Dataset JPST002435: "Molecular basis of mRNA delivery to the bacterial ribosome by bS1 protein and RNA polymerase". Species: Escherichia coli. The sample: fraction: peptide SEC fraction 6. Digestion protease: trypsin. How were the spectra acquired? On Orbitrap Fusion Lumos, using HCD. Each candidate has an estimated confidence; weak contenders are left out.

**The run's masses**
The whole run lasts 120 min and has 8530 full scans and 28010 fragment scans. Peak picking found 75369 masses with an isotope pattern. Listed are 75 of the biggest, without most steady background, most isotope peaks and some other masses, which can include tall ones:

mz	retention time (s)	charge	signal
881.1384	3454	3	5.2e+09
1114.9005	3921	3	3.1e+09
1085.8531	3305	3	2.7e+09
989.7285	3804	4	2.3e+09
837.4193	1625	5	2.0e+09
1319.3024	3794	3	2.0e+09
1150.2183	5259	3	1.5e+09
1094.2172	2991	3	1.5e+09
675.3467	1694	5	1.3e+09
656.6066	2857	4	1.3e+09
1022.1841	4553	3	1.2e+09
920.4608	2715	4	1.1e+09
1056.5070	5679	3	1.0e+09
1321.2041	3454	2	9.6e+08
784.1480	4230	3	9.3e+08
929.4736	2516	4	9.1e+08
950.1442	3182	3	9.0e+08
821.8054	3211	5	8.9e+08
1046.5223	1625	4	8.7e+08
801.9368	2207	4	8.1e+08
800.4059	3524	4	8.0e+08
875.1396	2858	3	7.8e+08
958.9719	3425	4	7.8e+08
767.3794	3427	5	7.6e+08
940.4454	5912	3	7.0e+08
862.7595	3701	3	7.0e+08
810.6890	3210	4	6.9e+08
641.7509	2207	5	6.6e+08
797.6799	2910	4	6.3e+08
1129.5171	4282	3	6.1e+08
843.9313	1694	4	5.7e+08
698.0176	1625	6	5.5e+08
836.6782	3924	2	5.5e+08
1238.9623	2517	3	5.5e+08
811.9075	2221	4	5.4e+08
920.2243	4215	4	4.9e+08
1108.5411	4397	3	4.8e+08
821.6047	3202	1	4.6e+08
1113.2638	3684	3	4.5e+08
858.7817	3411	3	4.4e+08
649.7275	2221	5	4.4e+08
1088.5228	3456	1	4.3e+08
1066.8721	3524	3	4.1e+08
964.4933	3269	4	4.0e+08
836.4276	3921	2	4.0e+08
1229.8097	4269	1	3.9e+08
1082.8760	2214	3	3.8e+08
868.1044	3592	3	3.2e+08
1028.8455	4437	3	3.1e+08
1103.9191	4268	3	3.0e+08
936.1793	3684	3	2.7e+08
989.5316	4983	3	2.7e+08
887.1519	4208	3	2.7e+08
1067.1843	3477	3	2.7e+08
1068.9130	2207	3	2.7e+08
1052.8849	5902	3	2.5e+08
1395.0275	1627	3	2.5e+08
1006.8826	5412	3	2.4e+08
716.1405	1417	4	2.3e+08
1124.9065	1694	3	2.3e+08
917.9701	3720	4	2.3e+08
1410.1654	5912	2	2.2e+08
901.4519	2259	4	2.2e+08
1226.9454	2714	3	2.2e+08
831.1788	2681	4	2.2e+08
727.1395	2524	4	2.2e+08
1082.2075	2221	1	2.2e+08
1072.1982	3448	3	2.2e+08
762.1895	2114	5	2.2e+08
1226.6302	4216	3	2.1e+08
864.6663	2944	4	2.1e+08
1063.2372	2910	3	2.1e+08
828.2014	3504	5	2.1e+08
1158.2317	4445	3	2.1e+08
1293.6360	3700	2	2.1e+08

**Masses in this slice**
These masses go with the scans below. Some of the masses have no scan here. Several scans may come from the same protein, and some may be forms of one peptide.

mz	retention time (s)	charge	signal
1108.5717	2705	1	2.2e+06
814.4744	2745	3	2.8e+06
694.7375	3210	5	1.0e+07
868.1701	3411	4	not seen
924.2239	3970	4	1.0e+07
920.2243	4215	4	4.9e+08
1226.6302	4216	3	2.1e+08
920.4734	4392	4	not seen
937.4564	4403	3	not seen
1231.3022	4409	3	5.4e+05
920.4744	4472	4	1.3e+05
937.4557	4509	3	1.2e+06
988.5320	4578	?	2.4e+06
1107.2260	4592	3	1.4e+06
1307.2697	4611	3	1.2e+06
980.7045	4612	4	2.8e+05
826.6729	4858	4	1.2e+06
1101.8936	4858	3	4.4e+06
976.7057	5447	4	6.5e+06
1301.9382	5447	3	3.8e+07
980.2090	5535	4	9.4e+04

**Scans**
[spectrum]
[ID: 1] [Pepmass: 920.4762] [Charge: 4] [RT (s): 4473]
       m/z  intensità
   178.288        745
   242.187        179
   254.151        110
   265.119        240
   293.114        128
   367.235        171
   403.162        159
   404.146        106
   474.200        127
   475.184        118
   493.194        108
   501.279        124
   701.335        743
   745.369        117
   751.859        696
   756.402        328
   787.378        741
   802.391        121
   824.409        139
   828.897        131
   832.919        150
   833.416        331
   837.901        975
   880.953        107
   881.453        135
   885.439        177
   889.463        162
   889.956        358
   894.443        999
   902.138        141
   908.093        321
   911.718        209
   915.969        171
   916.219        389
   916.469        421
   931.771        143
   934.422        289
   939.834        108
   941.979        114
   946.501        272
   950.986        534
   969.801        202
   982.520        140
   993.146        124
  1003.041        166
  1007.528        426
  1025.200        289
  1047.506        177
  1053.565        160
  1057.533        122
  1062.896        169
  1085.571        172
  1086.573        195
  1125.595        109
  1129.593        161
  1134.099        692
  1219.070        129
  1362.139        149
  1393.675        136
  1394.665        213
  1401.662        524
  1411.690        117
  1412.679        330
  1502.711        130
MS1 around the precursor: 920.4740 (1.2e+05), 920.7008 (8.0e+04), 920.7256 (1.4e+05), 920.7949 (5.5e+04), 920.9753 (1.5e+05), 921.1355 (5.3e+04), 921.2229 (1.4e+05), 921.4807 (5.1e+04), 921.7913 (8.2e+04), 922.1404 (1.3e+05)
Best match: EYQAIEQLAEHVPGVLLLTATPEQLGMESHFAR selected as M+1
ID confidence: 85%
Alternative assignments: something unlisted, probability 15%
Source protein: RNA polymerase-associated protein RapA (rapA, P60241)
Peak assignments:
934.422: y8
1047.506: y9
1401.662: y12
701.335: y12^2
1502.711: y13
751.859: y13^2
787.378: y14^2
837.901: y15^2
894.443: y16^2
950.986: y17^2
1007.528: y18^2
1085.571: y20^2
1134.099: y21^2
756.402: y21^3
1025.200: y28^3
1062.896: y29^3
1086.573: y30^3
293.114: b2
1411.690: b12
832.919: b15^2
889.463: b16^2
828.897: y15-18^2
885.439: y16-18^2
941.979: y17-18^2
1125.595: y21-17^2
403.162: b3-18
404.146: b3-17
474.200: b4-18
475.184: b4-17
1393.675: b12-18
1394.665: b12-17
824.409: b15-17^2
880.953: b16-17^2
265.119: a2
915.969: precursor-17^4
254.151: VPG internal
367.235: PGVL internal
833.416: b15^2+i
881.453: b16-17^2+i
889.956: b16^2+i
916.219: precursor-17^4+i
916.469: precursor-17^4+2i

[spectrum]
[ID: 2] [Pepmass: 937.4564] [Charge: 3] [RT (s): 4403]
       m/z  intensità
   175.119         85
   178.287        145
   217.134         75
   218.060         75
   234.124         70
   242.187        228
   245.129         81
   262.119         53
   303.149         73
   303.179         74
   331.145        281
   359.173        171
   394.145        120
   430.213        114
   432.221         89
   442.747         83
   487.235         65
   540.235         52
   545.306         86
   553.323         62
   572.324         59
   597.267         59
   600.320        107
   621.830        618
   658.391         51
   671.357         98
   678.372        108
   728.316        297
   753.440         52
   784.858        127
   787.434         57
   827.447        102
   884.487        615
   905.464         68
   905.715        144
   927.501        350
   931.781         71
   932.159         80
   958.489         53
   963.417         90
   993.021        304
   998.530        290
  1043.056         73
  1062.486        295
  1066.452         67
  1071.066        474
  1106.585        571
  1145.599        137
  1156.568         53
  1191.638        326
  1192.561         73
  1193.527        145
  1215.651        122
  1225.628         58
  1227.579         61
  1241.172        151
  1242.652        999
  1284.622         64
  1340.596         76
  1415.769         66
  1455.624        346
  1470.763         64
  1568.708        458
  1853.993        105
Best match: not identified

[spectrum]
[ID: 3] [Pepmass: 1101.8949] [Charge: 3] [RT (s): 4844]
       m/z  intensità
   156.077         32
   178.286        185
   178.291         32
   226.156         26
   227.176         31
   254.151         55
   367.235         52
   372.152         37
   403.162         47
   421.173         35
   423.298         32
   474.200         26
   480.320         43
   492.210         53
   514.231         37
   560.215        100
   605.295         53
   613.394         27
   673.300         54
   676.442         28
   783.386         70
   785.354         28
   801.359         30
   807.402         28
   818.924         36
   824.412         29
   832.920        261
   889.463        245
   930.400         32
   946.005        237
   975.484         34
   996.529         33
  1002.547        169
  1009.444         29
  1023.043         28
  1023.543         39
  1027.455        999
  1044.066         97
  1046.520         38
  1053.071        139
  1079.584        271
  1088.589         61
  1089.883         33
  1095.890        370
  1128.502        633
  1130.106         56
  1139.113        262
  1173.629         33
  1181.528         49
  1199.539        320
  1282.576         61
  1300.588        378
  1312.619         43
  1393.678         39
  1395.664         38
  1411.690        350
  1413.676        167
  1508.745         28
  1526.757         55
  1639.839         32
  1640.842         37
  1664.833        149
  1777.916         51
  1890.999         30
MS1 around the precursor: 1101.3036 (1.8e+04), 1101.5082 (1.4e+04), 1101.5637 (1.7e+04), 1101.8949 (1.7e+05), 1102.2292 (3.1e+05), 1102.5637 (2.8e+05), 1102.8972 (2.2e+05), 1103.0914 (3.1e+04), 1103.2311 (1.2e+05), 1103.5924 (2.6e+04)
Best match: EYQAIEQLAEHVPGVLLLTATPEQLGMESH
ID confidence: 99%
Source protein: RNA polymerase-associated protein RapA (rapA, P60241)
Peak assignments:
156.077: y1
372.152: y3
560.215: y5
673.300: y6
801.359: y7
930.400: y8
1027.455: y9
514.231: y9^2
1128.502: y10
1199.539: y11
1300.588: y12
1413.676: y13
1526.757: y14
1639.839: y15
996.529: y19^2
421.173: b3
492.210: b4
605.295: b5
975.484: b8
1046.520: b9
1312.619: b11
1411.690: b12
1508.745: b13
783.386: b14^2
1664.833: b15
832.920: b15^2
1777.916: b16
889.463: b16^2
1890.999: b17
946.005: b17^2
1002.547: b18^2
1053.071: b19^2
1088.589: b20^2
1139.113: b21^2
1009.444: y9-18
1181.528: y11-18
1282.576: y12-18
1395.664: y13-18
403.162: b3-18
474.200: b4-18
1393.678: b12-18
824.412: b15-17^2
1044.066: b19-18^2
1079.584: b20-18^2
1130.106: b21-18^2
1095.890: precursor-18^3
227.176: LL internal
254.151: VPG internal
367.235: PGVL internal
480.320: PGVLL internal
1640.842: y15+i

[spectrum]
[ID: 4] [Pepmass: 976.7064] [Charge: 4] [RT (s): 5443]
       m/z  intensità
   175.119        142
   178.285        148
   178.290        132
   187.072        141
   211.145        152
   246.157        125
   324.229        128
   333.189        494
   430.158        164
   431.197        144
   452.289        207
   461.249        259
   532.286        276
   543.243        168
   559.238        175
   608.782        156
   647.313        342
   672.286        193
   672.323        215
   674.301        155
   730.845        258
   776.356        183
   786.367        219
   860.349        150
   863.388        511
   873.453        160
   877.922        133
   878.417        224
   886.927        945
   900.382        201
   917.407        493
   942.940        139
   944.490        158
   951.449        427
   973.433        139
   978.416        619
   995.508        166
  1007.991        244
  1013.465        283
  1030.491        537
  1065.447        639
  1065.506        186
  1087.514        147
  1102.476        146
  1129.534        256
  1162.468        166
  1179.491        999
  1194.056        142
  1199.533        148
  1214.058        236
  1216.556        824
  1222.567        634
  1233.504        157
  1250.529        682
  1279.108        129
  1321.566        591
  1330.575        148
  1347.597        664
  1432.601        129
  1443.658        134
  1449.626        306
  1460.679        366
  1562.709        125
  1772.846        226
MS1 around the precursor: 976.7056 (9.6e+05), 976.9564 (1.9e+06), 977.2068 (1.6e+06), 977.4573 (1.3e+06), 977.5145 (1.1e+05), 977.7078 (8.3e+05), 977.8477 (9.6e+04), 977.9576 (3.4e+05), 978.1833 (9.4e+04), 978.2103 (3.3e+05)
Best match: LSNDELNMLGEMIGEQDIEPLLQAANSDSEDAQSAR
ID confidence: 99%
Source protein: RNA polymerase-associated protein RapA (rapA, P60241)
Peak assignments:
175.119: y1
246.157: y2
333.189: y3
461.249: y4
532.286: y5
647.313: y6
776.356: y7
863.388: y8
978.416: y9
1065.447: y10
1179.491: y11
1250.529: y12
1321.566: y13
1449.626: y14
1562.709: y15
1772.846: y17
886.927: y17^2
951.449: y18^2
1007.991: y19^2
1065.506: y20^2
1129.534: y21^2
1194.056: y22^2
1222.567: y23^2
1279.108: y24^2
559.238: b5
672.323: b6
786.367: b7
917.407: b8
1030.491: b9
1087.514: b10
1216.556: b11
1347.597: b12
1460.679: b13
1162.468: y11-17
1233.504: y12-17
1432.601: y14-17
877.922: y17-18^2
878.417: y17-17^2
942.940: y18-17^2
1214.058: y23-17^2
900.382: b8-17
1013.465: b9-17
1199.533: b11-17
1330.575: b12-17
1443.658: b13-17
187.072: GE internal
211.145: PL internal
324.229: PLL internal
430.158: GEQD internal
431.197: MLGE internal
452.289: PLLQ internal

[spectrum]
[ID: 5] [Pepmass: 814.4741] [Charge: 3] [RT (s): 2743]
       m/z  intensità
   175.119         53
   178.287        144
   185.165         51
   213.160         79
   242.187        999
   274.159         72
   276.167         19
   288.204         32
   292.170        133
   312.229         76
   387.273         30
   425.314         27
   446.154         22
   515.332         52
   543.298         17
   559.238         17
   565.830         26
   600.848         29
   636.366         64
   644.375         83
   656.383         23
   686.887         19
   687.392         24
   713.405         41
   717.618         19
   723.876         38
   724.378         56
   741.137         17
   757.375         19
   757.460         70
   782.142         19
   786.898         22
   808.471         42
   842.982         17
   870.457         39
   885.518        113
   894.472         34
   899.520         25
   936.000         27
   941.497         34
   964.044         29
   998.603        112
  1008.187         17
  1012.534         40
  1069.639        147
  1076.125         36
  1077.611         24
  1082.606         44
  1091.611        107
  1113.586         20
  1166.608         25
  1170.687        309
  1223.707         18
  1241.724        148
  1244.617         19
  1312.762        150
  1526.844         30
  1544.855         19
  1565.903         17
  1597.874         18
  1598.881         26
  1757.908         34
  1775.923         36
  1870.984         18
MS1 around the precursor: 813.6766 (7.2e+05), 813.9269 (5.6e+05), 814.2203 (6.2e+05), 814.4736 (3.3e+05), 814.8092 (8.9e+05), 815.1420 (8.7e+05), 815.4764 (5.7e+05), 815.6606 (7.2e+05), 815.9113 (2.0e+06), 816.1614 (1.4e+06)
Best match: SQ(deam)KVLVIC(cam)AKAATALQLEQVLR selected as M+1
ID confidence: 80%
Alternative assignments: SQKVLVIC(cam)AKAATALQLEQVLR selected as M+2, probability 10%
Source protein: RNA polymerase-associated protein RapA (rapA, P60241)
Peak assignments under the best match:
175.119: y1
288.204: y2
387.273: y3
515.332: y4
644.375: y5
757.460: y6
885.518: y7
998.603: y8
1069.639: y9
1170.687: y10
1241.724: y11
1312.762: y12
1223.707: y11-18
808.471: precursor-17^3
312.229: VLV internal
425.314: VLVI internal

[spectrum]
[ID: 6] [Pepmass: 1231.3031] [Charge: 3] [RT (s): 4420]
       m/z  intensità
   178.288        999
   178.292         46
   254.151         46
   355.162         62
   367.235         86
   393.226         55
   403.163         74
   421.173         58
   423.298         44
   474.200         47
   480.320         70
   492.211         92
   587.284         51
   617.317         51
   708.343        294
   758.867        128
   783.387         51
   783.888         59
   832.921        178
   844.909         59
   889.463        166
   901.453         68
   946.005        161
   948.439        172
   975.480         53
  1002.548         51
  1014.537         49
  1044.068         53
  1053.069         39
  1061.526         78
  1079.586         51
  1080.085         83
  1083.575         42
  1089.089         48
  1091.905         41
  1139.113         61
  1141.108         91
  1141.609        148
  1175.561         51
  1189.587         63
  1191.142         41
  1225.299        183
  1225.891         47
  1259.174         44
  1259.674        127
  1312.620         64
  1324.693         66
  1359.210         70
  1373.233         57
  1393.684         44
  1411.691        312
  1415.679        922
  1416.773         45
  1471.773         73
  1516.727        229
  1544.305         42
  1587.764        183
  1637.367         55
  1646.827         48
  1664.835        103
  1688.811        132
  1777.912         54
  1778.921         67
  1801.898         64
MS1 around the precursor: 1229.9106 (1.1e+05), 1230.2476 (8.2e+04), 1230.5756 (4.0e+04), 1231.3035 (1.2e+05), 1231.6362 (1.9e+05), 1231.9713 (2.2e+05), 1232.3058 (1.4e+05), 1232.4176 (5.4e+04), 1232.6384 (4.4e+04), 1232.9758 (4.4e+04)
Against scan 3, this peptide measures about 388.22 Da heavier. The peaks in common include that scan's b15, b15^2, b16, b16^2, b17^2, b18^2, b19^2 and b21^2. Shifted by that mass, divided by the ion's charge: scan 3's y5 to 948.439 (y8 here), y6 to 1061.526 (y9 here), y7 to 1189.587 (y10 here), y9 to 1415.679 (y12 here), y9^2 to 708.343 (y12^2 here).
Best match: EYQAIEQLAEHVPGVLLLTATPEQLGME(me)SHFAR
ID confidence: 85%
Alternative assignments: something unlisted, probability 15%
Source protein: RNA polymerase-associated protein RapA (rapA, P60241)
Peak assignments:
393.226: y3
617.317: y5
948.439: y8
1061.526: y9
1189.587: y10
1415.679: y12
708.343: y12^2
1516.727: y13
758.867: y13^2
1587.764: y14
1688.811: y15
844.909: y15^2
1801.898: y16
901.453: y16^2
1014.537: y18^2
1141.108: y21^2
1259.174: y23^2
1359.210: y25^2
1544.305: y28^2
421.173: b3
492.211: b4
975.480: b8
1175.561: b10
1312.620: b11
1411.691: b12
783.387: b14^2
1664.835: b15
832.921: b15^2
1777.912: b16
889.463: b16^2
946.005: b17^2
1002.548: b18^2
1053.069: b19^2
1139.113: b21^2
1083.575: y20-18^2
403.163: b3-18
474.200: b4-18
587.284: b5-18
1393.684: b12-18
1646.827: b15-18
1044.068: b19-18^2
1079.586: b20-18^2
1080.085: b20-17^2
1225.299: precursor-18^3
254.151: VPG internal
355.162: PEQ internal
367.235: PGVL internal
480.320: PGVLL internal
783.888: b14^2+i
1141.609: y21^2+i
1259.674: y23^2+i
1778.921: b16+i

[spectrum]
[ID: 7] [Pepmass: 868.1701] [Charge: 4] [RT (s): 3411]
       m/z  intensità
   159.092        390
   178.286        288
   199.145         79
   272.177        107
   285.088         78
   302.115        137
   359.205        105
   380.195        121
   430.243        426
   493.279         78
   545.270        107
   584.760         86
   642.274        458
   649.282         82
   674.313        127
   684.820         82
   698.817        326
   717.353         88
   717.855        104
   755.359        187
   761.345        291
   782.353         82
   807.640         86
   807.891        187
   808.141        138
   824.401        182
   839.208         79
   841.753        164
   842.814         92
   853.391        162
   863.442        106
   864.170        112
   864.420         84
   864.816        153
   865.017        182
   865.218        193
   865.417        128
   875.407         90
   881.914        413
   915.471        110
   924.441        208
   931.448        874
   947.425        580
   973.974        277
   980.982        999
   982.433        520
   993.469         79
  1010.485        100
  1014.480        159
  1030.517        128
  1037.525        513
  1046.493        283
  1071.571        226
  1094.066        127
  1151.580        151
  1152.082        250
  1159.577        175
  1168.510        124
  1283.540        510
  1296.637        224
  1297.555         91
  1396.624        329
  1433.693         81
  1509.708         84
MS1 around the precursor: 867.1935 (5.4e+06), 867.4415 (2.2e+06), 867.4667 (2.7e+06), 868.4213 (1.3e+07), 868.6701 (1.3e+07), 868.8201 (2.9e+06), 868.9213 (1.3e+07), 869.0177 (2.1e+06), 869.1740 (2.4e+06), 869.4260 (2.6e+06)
Best match: LEHLC(cam)EAEWDLLVVDE(me)AHHLVWSEDAPSR
ID confidence: 85%
Alternative assignments: something unlisted, probability 15%
Source protein: RNA polymerase-associated protein RapA (rapA, P60241)
Peak assignments:
359.205: y3
430.243: y4
545.270: y5
674.313: y6
761.345: y7
947.425: y8
1046.493: y9
1159.577: y10
1296.637: y11
1433.693: y12
717.353: y12^2
824.401: y14^2
881.914: y15^2
931.448: y16^2
980.982: y17^2
1037.525: y18^2
1094.066: y19^2
1151.580: y20^2
807.640: y27^4
380.195: b3
493.279: b4
782.353: b6
853.391: b7
982.433: b8
1168.510: b9
584.760: b9^2
1283.540: b10
642.274: b10^2
1396.624: b11
698.817: b11^2
1509.708: b12
755.359: b12^2
841.753: b21^3
199.145: VV internal
302.115: WD internal
159.092: imm W
717.855: y12^2+i
807.891: y27^4+i
808.141: y27^4+2i
1152.082: y20^2+i

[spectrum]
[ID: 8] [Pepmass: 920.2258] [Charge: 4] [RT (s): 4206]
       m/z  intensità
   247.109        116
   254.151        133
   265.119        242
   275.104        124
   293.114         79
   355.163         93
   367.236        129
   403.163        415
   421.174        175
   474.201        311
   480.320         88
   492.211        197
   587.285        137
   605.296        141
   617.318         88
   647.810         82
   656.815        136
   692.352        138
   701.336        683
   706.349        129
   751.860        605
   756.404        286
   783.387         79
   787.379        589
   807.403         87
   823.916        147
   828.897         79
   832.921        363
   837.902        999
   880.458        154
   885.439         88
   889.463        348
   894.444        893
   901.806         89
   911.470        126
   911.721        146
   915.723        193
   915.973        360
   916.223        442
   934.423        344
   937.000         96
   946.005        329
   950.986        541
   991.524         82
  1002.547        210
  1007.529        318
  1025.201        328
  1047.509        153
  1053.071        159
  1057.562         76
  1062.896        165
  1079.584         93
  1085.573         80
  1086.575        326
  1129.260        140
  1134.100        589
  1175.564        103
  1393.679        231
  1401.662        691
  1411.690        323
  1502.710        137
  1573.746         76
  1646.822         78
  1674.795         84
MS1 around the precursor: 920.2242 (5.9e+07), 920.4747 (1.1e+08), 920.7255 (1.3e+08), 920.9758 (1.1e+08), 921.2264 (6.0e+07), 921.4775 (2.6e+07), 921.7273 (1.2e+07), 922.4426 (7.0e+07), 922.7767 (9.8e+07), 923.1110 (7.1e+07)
Compared with scan 6, this peptide measures about 14.01 Da lighter. Shared peaks include that scan's b12, b14^2, b15^2, b16^2, b17^2, b18^2, b19^2 and y5. Moved by the same mass, divided by the ion's charge: scan 6's y8 to 934.423, y9 to 1047.509, y12 to 1401.662, y12^2 to 701.336, y13 to 1502.710.
Best match: EYQAIEQLAEHVPGVLLLTATPEQLGMESHFAR
ID confidence: 99%
Source protein: RNA polymerase-associated protein RapA (rapA, P60241)
Peak assignments:
617.318: y5
934.423: y8
1047.509: y9
1401.662: y12
701.336: y12^2
1502.710: y13
751.860: y13^2
1573.746: y14
787.379: y14^2
1674.795: y15
837.902: y15^2
894.444: y16^2
950.986: y17^2
1007.529: y18^2
1085.573: y20^2
1134.100: y21^2
756.404: y21^3
901.806: y25^3
1025.201: y28^3
1062.896: y29^3
1086.575: y30^3
1129.260: y31^3
293.114: b2
421.174: b3
492.211: b4
605.296: b5
1175.564: b10
656.815: b11^2
1411.690: b12
706.349: b12^2
783.387: b14^2
832.921: b15^2
889.463: b16^2
946.005: b17^2
1002.547: b18^2
1053.071: b19^2
828.897: y15-18^2
885.439: y16-18^2
275.104: b2-18
403.163: b3-18
474.201: b4-18
587.285: b5-18
647.810: b11-18^2
1393.679: b12-18
1646.822: b15-18
823.916: b15-18^2
880.458: b16-18^2
937.000: b17-18^2
1079.584: b20-18^2
265.119: a2
915.723: precursor-18^4
915.973: precursor-17^4
254.151: VPG internal
355.163: PEQ internal
367.236: PGVL internal
480.320: PGVLL internal
916.223: precursor-17^4+i

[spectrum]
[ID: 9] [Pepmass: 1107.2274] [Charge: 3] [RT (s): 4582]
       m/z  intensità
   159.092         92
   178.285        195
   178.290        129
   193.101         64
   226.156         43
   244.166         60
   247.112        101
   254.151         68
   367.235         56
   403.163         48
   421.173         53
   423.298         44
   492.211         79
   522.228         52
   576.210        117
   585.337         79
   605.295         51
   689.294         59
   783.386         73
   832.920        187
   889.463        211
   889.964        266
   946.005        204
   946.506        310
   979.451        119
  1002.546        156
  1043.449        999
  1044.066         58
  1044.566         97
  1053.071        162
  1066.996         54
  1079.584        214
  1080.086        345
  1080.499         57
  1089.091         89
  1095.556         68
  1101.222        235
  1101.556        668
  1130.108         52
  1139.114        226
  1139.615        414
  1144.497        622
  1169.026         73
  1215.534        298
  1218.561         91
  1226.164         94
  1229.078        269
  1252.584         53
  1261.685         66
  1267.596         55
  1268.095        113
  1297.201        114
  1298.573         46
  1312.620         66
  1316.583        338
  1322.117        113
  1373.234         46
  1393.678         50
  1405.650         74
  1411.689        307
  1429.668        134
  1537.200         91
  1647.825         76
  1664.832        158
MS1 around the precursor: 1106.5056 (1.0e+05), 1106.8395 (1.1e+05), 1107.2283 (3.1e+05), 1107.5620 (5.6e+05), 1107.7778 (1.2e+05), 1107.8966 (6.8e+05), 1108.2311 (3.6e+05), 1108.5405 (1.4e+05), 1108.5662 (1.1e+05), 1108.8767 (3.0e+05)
Compared with scan 3, the neutral mass is about 16.00 Da heavier. Recurring here: that scan's b14^2, b15, b15^2, b16^2, b17^2, b18^2, b19^2 and b21^2. Moved by the same mass, divided by the ion's charge: scan 3's y5 to 576.210, y6 to 689.294, y9 to 1043.449, y9^2 to 522.228, y10 to 1144.497.
Best match: EYQAIEQLAEHVPGVLLLTATPEQLGM(ox)ESH
ID confidence: 95%
Source protein: RNA polymerase-associated protein RapA (rapA, P60241)
Peak assignments:
576.210: y5
689.294: y6
1043.449: y9
522.228: y9^2
1144.497: y10
1215.534: y11
1316.583: y12
1429.668: y13
421.173: b3
492.211: b4
605.295: b5
1312.620: b11
1411.689: b12
783.386: b14^2
1664.832: b15
832.920: b15^2
889.463: b16^2
946.005: b17^2
1002.546: b18^2
1053.071: b19^2
1139.114: b21^2
979.451: y9-64
1080.499: y10-64
1252.584: y12-64
1298.573: y12-18
403.163: b3-18
1393.678: b12-18
1044.066: b19-18^2
1044.566: b19-17^2
1079.584: b20-18^2
1080.086: b20-17^2
1130.108: b21-18^2
1101.222: precursor-18^3
1101.556: precursor-17^3
254.151: VPG internal
367.235: PGVL internal
889.964: b16^2+i
946.506: b17^2+i
1139.615: b21^2+i

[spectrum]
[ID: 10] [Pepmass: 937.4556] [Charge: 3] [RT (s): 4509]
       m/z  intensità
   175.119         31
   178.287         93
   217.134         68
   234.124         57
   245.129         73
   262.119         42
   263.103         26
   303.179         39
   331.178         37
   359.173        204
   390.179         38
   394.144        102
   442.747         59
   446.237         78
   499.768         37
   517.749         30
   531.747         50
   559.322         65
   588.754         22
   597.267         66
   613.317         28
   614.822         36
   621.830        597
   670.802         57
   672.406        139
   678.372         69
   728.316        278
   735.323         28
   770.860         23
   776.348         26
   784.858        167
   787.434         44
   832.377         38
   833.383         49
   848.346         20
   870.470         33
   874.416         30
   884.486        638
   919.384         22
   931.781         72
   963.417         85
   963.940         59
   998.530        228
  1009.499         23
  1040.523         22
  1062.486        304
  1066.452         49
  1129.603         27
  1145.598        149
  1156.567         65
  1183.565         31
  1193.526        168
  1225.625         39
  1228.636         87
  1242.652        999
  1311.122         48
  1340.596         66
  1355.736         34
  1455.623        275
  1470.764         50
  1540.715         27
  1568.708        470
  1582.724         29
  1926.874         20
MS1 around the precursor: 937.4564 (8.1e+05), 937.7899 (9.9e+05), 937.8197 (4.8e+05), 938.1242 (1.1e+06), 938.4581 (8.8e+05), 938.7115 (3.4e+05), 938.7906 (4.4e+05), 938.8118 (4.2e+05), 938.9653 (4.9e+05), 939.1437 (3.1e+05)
Best match: NFQFASHMVMFDLPFNPDLLE(me)QR
ID confidence: 90%
Source protein: RNA polymerase-associated protein RapA (rapA, P60241)
Peak assignments:
175.119: y1
303.179: y2
446.237: y3
559.322: y4
672.406: y5
787.434: y6
884.486: y7
442.747: y7^2
998.530: y8
499.768: y8^2
1145.598: y9
1242.652: y10
621.830: y10^2
1355.736: y11
678.372: y11^2
1470.764: y12
262.119: b2
390.179: b3
832.377: b7
963.417: b8
1062.486: b9
531.747: b9^2
1193.526: b10
597.267: b10^2
1340.596: b11
670.802: b11^2
1455.623: b12
728.316: b12^2
1568.708: b13
784.858: b13^2
833.383: b14^2
1926.874: b16
963.940: b16^2
1225.625: y10-17
613.317: y10-17^2
588.754: b10-17^2
776.348: b13-17^2
234.124: a2
1540.715: a13
931.781: precursor-17^3
217.134: PF-28 internal
245.129: PF internal
263.103: FD internal
359.173: PFN internal
394.144: MFD internal

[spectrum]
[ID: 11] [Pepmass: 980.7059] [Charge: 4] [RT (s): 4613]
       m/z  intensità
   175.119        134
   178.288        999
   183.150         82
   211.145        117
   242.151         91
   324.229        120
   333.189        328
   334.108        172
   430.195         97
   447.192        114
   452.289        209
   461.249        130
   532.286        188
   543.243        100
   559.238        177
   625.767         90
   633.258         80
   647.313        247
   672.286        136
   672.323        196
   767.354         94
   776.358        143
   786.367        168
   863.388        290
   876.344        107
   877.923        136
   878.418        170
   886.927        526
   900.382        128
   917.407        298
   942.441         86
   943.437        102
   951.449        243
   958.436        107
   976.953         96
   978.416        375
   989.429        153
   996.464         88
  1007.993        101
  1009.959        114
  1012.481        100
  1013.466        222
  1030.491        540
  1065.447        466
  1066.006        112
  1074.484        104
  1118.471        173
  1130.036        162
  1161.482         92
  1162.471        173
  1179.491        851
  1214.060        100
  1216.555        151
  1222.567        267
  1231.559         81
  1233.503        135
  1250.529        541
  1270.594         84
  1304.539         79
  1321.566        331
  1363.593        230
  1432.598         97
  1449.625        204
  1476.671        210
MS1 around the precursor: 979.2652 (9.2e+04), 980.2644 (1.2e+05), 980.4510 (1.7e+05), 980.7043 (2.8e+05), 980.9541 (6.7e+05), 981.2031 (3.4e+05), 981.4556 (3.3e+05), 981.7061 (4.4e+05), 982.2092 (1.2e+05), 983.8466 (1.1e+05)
Compared with scan 4, the neutral mass is about 16.00 Da heavier. Recurring here: that scan's y11, y12, y13, y14, y17^2, y18^2, y19^2 and y23^2. Shifted by that mass: scan 4's b12 to 1363.593, b13 to 1476.671.
Best match: LSNDELNMLGEM(ox)IGEQDIEPLLQAANSDSEDAQSAR
ID confidence: 99%
Source protein: RNA polymerase-associated protein RapA (rapA, P60241)
Peak assignments:
175.119: y1
333.189: y3
461.249: y4
532.286: y5
647.313: y6
776.358: y7
863.388: y8
978.416: y9
1065.447: y10
1179.491: y11
1250.529: y12
625.767: y12^2
1321.566: y13
1449.625: y14
886.927: y17^2
951.449: y18^2
1007.993: y19^2
1222.567: y23^2
430.195: b4
559.238: b5
672.323: b6
786.367: b7
917.407: b8
1030.491: b9
1216.555: b11
1363.593: b12
1476.671: b13
1161.482: y11-18
1162.471: y11-17
1233.503: y12-17
1304.539: y13-17
1432.598: y14-17
877.923: y17-18^2
878.418: y17-17^2
942.441: y18-18^2
1214.060: y23-17^2
1270.594: y24-17^2
900.382: b8-17
1012.481: b9-18
1013.466: b9-17
183.150: PL-28 internal
211.145: PL internal
242.151: LQ internal
324.229: PLL internal
334.108: GEM(ox) internal
447.192: LGEM(ox) internal
452.289: PLLQ internal

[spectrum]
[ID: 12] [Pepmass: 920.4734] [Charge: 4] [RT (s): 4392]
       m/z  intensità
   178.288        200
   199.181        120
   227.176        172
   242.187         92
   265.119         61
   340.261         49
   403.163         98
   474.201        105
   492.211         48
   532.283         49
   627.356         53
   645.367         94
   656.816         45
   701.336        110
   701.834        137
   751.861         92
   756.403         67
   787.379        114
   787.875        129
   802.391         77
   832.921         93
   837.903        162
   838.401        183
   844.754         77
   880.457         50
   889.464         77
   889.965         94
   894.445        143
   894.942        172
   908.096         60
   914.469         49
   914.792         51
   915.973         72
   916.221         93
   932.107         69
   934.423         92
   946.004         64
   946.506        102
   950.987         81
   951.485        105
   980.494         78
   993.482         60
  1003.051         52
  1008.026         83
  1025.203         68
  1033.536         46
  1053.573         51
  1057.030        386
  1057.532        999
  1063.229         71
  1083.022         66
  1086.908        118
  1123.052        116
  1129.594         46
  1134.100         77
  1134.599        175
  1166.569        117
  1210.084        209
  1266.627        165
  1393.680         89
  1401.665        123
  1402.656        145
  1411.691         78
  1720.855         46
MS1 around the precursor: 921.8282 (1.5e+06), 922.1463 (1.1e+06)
Best match: EYQAIEQLAEHVPGVLLLTATPEQ(deam)LGMESHFAR
ID confidence: 30%
Alternative assignments: EYQAIEQLAEHVPGVLLLTATPEQLGMESHFAR selected as M+1, probability 30%; something unlisted, probability 40%
Source protein: RNA polymerase-associated protein RapA (rapA, P60241), if the peptide is right
Peak assignments under the best match:
934.423: y8
1402.656: y12
701.834: y12^2
787.875: y14^2
838.401: y15^2
894.942: y16^2
951.485: y17^2
1008.026: y18^2
1134.599: y21^2
1063.229: y29^3
1086.908: y30^3
1129.594: y31^3
492.211: b4
656.816: b11^2
1411.691: b12
832.921: b15^2
889.464: b16^2
946.004: b17^2
403.163: b3-18
474.201: b4-18
1393.680: b12-18
880.457: b16-18^2
265.119: a2
915.973: precursor-18^4
916.221: precursor-17^4
199.181: LL-28 internal
227.176: LL internal
340.261: LLL internal
889.965: b16^2+i
946.506: b17^2+i

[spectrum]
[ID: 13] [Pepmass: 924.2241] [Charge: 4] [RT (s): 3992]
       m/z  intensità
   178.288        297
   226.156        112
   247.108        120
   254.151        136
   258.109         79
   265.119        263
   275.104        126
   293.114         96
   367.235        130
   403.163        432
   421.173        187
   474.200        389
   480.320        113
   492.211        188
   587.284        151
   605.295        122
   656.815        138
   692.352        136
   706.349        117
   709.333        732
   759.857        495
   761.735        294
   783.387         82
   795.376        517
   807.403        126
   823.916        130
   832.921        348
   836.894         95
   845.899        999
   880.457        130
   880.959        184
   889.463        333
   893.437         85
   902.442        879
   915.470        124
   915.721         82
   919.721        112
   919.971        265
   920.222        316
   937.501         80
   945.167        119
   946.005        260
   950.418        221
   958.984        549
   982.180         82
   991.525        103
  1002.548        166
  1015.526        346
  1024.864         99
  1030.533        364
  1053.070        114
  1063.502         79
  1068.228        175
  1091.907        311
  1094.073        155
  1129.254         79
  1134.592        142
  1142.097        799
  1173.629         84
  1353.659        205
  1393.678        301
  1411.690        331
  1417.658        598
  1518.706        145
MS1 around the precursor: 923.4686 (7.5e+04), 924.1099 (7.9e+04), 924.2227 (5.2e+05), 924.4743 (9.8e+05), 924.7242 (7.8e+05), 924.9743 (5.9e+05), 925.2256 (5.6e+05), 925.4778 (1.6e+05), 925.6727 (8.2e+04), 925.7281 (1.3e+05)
Relative to scan 8, this peptide measures about 15.99 Da heavier. The peaks in common include scan 8's b12, b12^2, b14^2, b15^2, b16^2, b17^2, b18^2 and b19^2. Moved by the same mass, divided by the ion's charge: that scan's y8 to 950.418, y9 to 1063.502, y12 to 1417.658, y12^2 to 709.333, y13 to 1518.706.
Best match: EYQAIEQLAEHVPGVLLLTATPEQLGM(ox)ESHFAR
ID confidence: 99%
Source protein: RNA polymerase-associated protein RapA (rapA, P60241)
Peak assignments:
950.418: y8
1063.502: y9
1417.658: y12
709.333: y12^2
1518.706: y13
759.857: y13^2
795.376: y14^2
845.899: y15^2
902.442: y16^2
958.984: y17^2
1015.526: y18^2
1142.097: y21^2
761.735: y21^3
1030.533: y28^3
1068.228: y29^3
1091.907: y30^3
1134.592: y31^3
293.114: b2
421.173: b3
492.211: b4
605.295: b5
656.815: b11^2
1411.690: b12
706.349: b12^2
783.387: b14^2
832.921: b15^2
889.463: b16^2
946.005: b17^2
1002.548: b18^2
1053.070: b19^2
1353.659: y12-64
836.894: y15-18^2
893.437: y16-18^2
275.104: b2-18
403.163: b3-18
474.200: b4-18
587.284: b5-18
1393.678: b12-18
823.916: b15-18^2
880.457: b16-18^2
937.501: b17-17^2
265.119: a2
919.721: precursor-18^4
919.971: precursor-17^4
254.151: VPG internal
258.109: EQ internal
367.235: PGVL internal
480.320: PGVLL internal
880.959: b16-18^2+i
920.222: precursor-17^4+i

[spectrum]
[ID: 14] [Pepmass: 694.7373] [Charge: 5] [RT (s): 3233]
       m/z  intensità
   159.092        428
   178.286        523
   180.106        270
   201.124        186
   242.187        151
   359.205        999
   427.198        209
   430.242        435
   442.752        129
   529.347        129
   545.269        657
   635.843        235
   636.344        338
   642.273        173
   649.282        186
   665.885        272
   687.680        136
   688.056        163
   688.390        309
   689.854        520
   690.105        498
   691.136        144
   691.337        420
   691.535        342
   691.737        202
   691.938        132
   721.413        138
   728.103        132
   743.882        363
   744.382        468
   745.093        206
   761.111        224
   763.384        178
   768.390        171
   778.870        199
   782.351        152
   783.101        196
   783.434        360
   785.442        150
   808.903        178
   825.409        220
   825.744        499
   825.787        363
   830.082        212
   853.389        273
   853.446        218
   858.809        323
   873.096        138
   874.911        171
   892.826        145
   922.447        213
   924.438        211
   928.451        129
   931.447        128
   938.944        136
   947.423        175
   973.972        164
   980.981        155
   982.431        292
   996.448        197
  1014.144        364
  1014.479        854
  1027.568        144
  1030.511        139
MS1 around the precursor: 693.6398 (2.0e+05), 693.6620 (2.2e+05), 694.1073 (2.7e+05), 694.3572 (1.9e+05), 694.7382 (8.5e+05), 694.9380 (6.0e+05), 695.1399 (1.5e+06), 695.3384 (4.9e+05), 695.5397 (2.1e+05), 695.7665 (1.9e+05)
Best match: unassigned

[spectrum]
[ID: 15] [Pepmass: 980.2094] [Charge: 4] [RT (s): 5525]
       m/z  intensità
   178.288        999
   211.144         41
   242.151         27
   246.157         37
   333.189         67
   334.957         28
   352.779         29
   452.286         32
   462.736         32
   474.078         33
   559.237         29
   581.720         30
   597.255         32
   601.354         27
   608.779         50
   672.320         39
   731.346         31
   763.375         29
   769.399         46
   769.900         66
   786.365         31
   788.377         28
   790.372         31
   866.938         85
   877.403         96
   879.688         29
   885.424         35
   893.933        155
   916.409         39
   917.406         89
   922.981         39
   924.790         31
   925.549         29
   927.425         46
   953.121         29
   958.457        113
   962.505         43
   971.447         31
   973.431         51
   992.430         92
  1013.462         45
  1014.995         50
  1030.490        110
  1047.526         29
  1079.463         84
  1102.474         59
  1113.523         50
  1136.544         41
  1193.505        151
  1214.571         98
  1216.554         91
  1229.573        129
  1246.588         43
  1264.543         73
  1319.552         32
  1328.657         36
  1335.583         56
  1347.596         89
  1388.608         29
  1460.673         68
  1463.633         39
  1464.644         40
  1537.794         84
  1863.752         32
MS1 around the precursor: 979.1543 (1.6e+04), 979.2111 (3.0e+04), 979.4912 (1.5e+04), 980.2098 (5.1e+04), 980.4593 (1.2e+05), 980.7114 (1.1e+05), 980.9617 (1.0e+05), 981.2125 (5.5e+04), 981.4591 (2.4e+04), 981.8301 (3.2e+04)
Against scan 4, this peptide measures about 14.01 Da heavier. The peaks in common include scan 4's b7, b8, b9, b11, b12, b13, y2 and y3. Moved by the same mass: scan 4's y7 to 790.372, y8 to 877.403, y9 to 992.430, y10 to 1079.463, y11 to 1193.505.
Best match: LSNDELNMLGEMIGEQDIEPLLQAANSDSE(me)DAQSAR
ID confidence: 60%
Alternative assignments: LSNDELNMLGEMIGEQDIEPLLQAANSDSED(me)AQSAR, probability 25%; something unlisted, probability 15%
Source protein: RNA polymerase-associated protein RapA (rapA, P60241)
Peak assignments under the best match:
246.157: y2
333.189: y3
790.372: y7
877.403: y8
992.430: y9
1079.463: y10
1193.505: y11
597.255: y11^2
1264.543: y12
1335.583: y13
1463.633: y14
893.933: y17^2
958.457: y18^2
1014.995: y19^2
1136.544: y21^2
1229.573: y23^2
559.237: b5
672.320: b6
786.365: b7
917.406: b8
1030.490: b9
1216.554: b11
1347.596: b12
1460.673: b13
885.424: y17-17^2
1013.462: b9-17
211.144: PL internal
242.151: LQ internal
452.286: PLLQ internal
1464.644: y14+i

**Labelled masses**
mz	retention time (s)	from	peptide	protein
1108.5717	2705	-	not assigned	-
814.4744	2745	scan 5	SQ(deam)KVLVIC(cam)AKAATALQLEQVLR selected as M+1 (uncertain)	rapA
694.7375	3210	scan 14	not assigned	-
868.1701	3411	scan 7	LEHLC(cam)EAEWDLLVVDE(me)AHHLVWSEDAPSR	rapA
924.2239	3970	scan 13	EYQAIEQLAEHVPGVLLLTATPEQLGM(ox)ESHFAR	rapA
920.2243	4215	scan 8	EYQAIEQLAEHVPGVLLLTATPEQLGMESHFAR	rapA
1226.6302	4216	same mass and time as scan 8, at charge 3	EYQAIEQLAEHVPGVLLLTATPEQLGMESHFAR	rapA
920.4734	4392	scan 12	EYQAIEQLAEHVPGVLLLTATPEQ(deam)LGMESHFAR (only a guess)	rapA, if the peptide is right
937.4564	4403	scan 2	not assigned	-
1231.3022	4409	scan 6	EYQAIEQLAEHVPGVLLLTATPEQLGME(me)SHFAR	rapA
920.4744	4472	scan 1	EYQAIEQLAEHVPGVLLLTATPEQLGMESHFAR selected as M+1	rapA
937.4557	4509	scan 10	NFQFASHMVMFDLPFNPDLLE(me)QR	rapA
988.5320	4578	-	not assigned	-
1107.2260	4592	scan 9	EYQAIEQLAEHVPGVLLLTATPEQLGM(ox)ESH	rapA
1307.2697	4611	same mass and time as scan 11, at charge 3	LSNDELNMLGEM(ox)IGEQDIEPLLQAANSDSEDAQSAR	rapA
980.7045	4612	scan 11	LSNDELNMLGEM(ox)IGEQDIEPLLQAANSDSEDAQSAR	rapA
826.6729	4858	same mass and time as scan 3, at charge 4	EYQAIEQLAEHVPGVLLLTATPEQLGMESH	rapA
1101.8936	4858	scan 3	EYQAIEQLAEHVPGVLLLTATPEQLGMESH	rapA
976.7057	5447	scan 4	LSNDELNMLGEMIGEQDIEPLLQAANSDSEDAQSAR	rapA
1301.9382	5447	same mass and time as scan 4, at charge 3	LSNDELNMLGEMIGEQDIEPLLQAANSDSEDAQSAR	rapA
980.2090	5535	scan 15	LSNDELNMLGEMIGEQDIEPLLQAANSDSE(me)DAQSAR (site uncertain)	rapA

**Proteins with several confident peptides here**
- Scans 1, 3, 4, 5, 6, 7, 8, 9, 10, 11, 13 and 15: 6 peptides of RNA polymerase-associated protein RapA (rapA, P60241). These scans cover residues 266-327, 365-400, 503-524 and 571-593 of its 968 residues. Scan 12 may belong here too.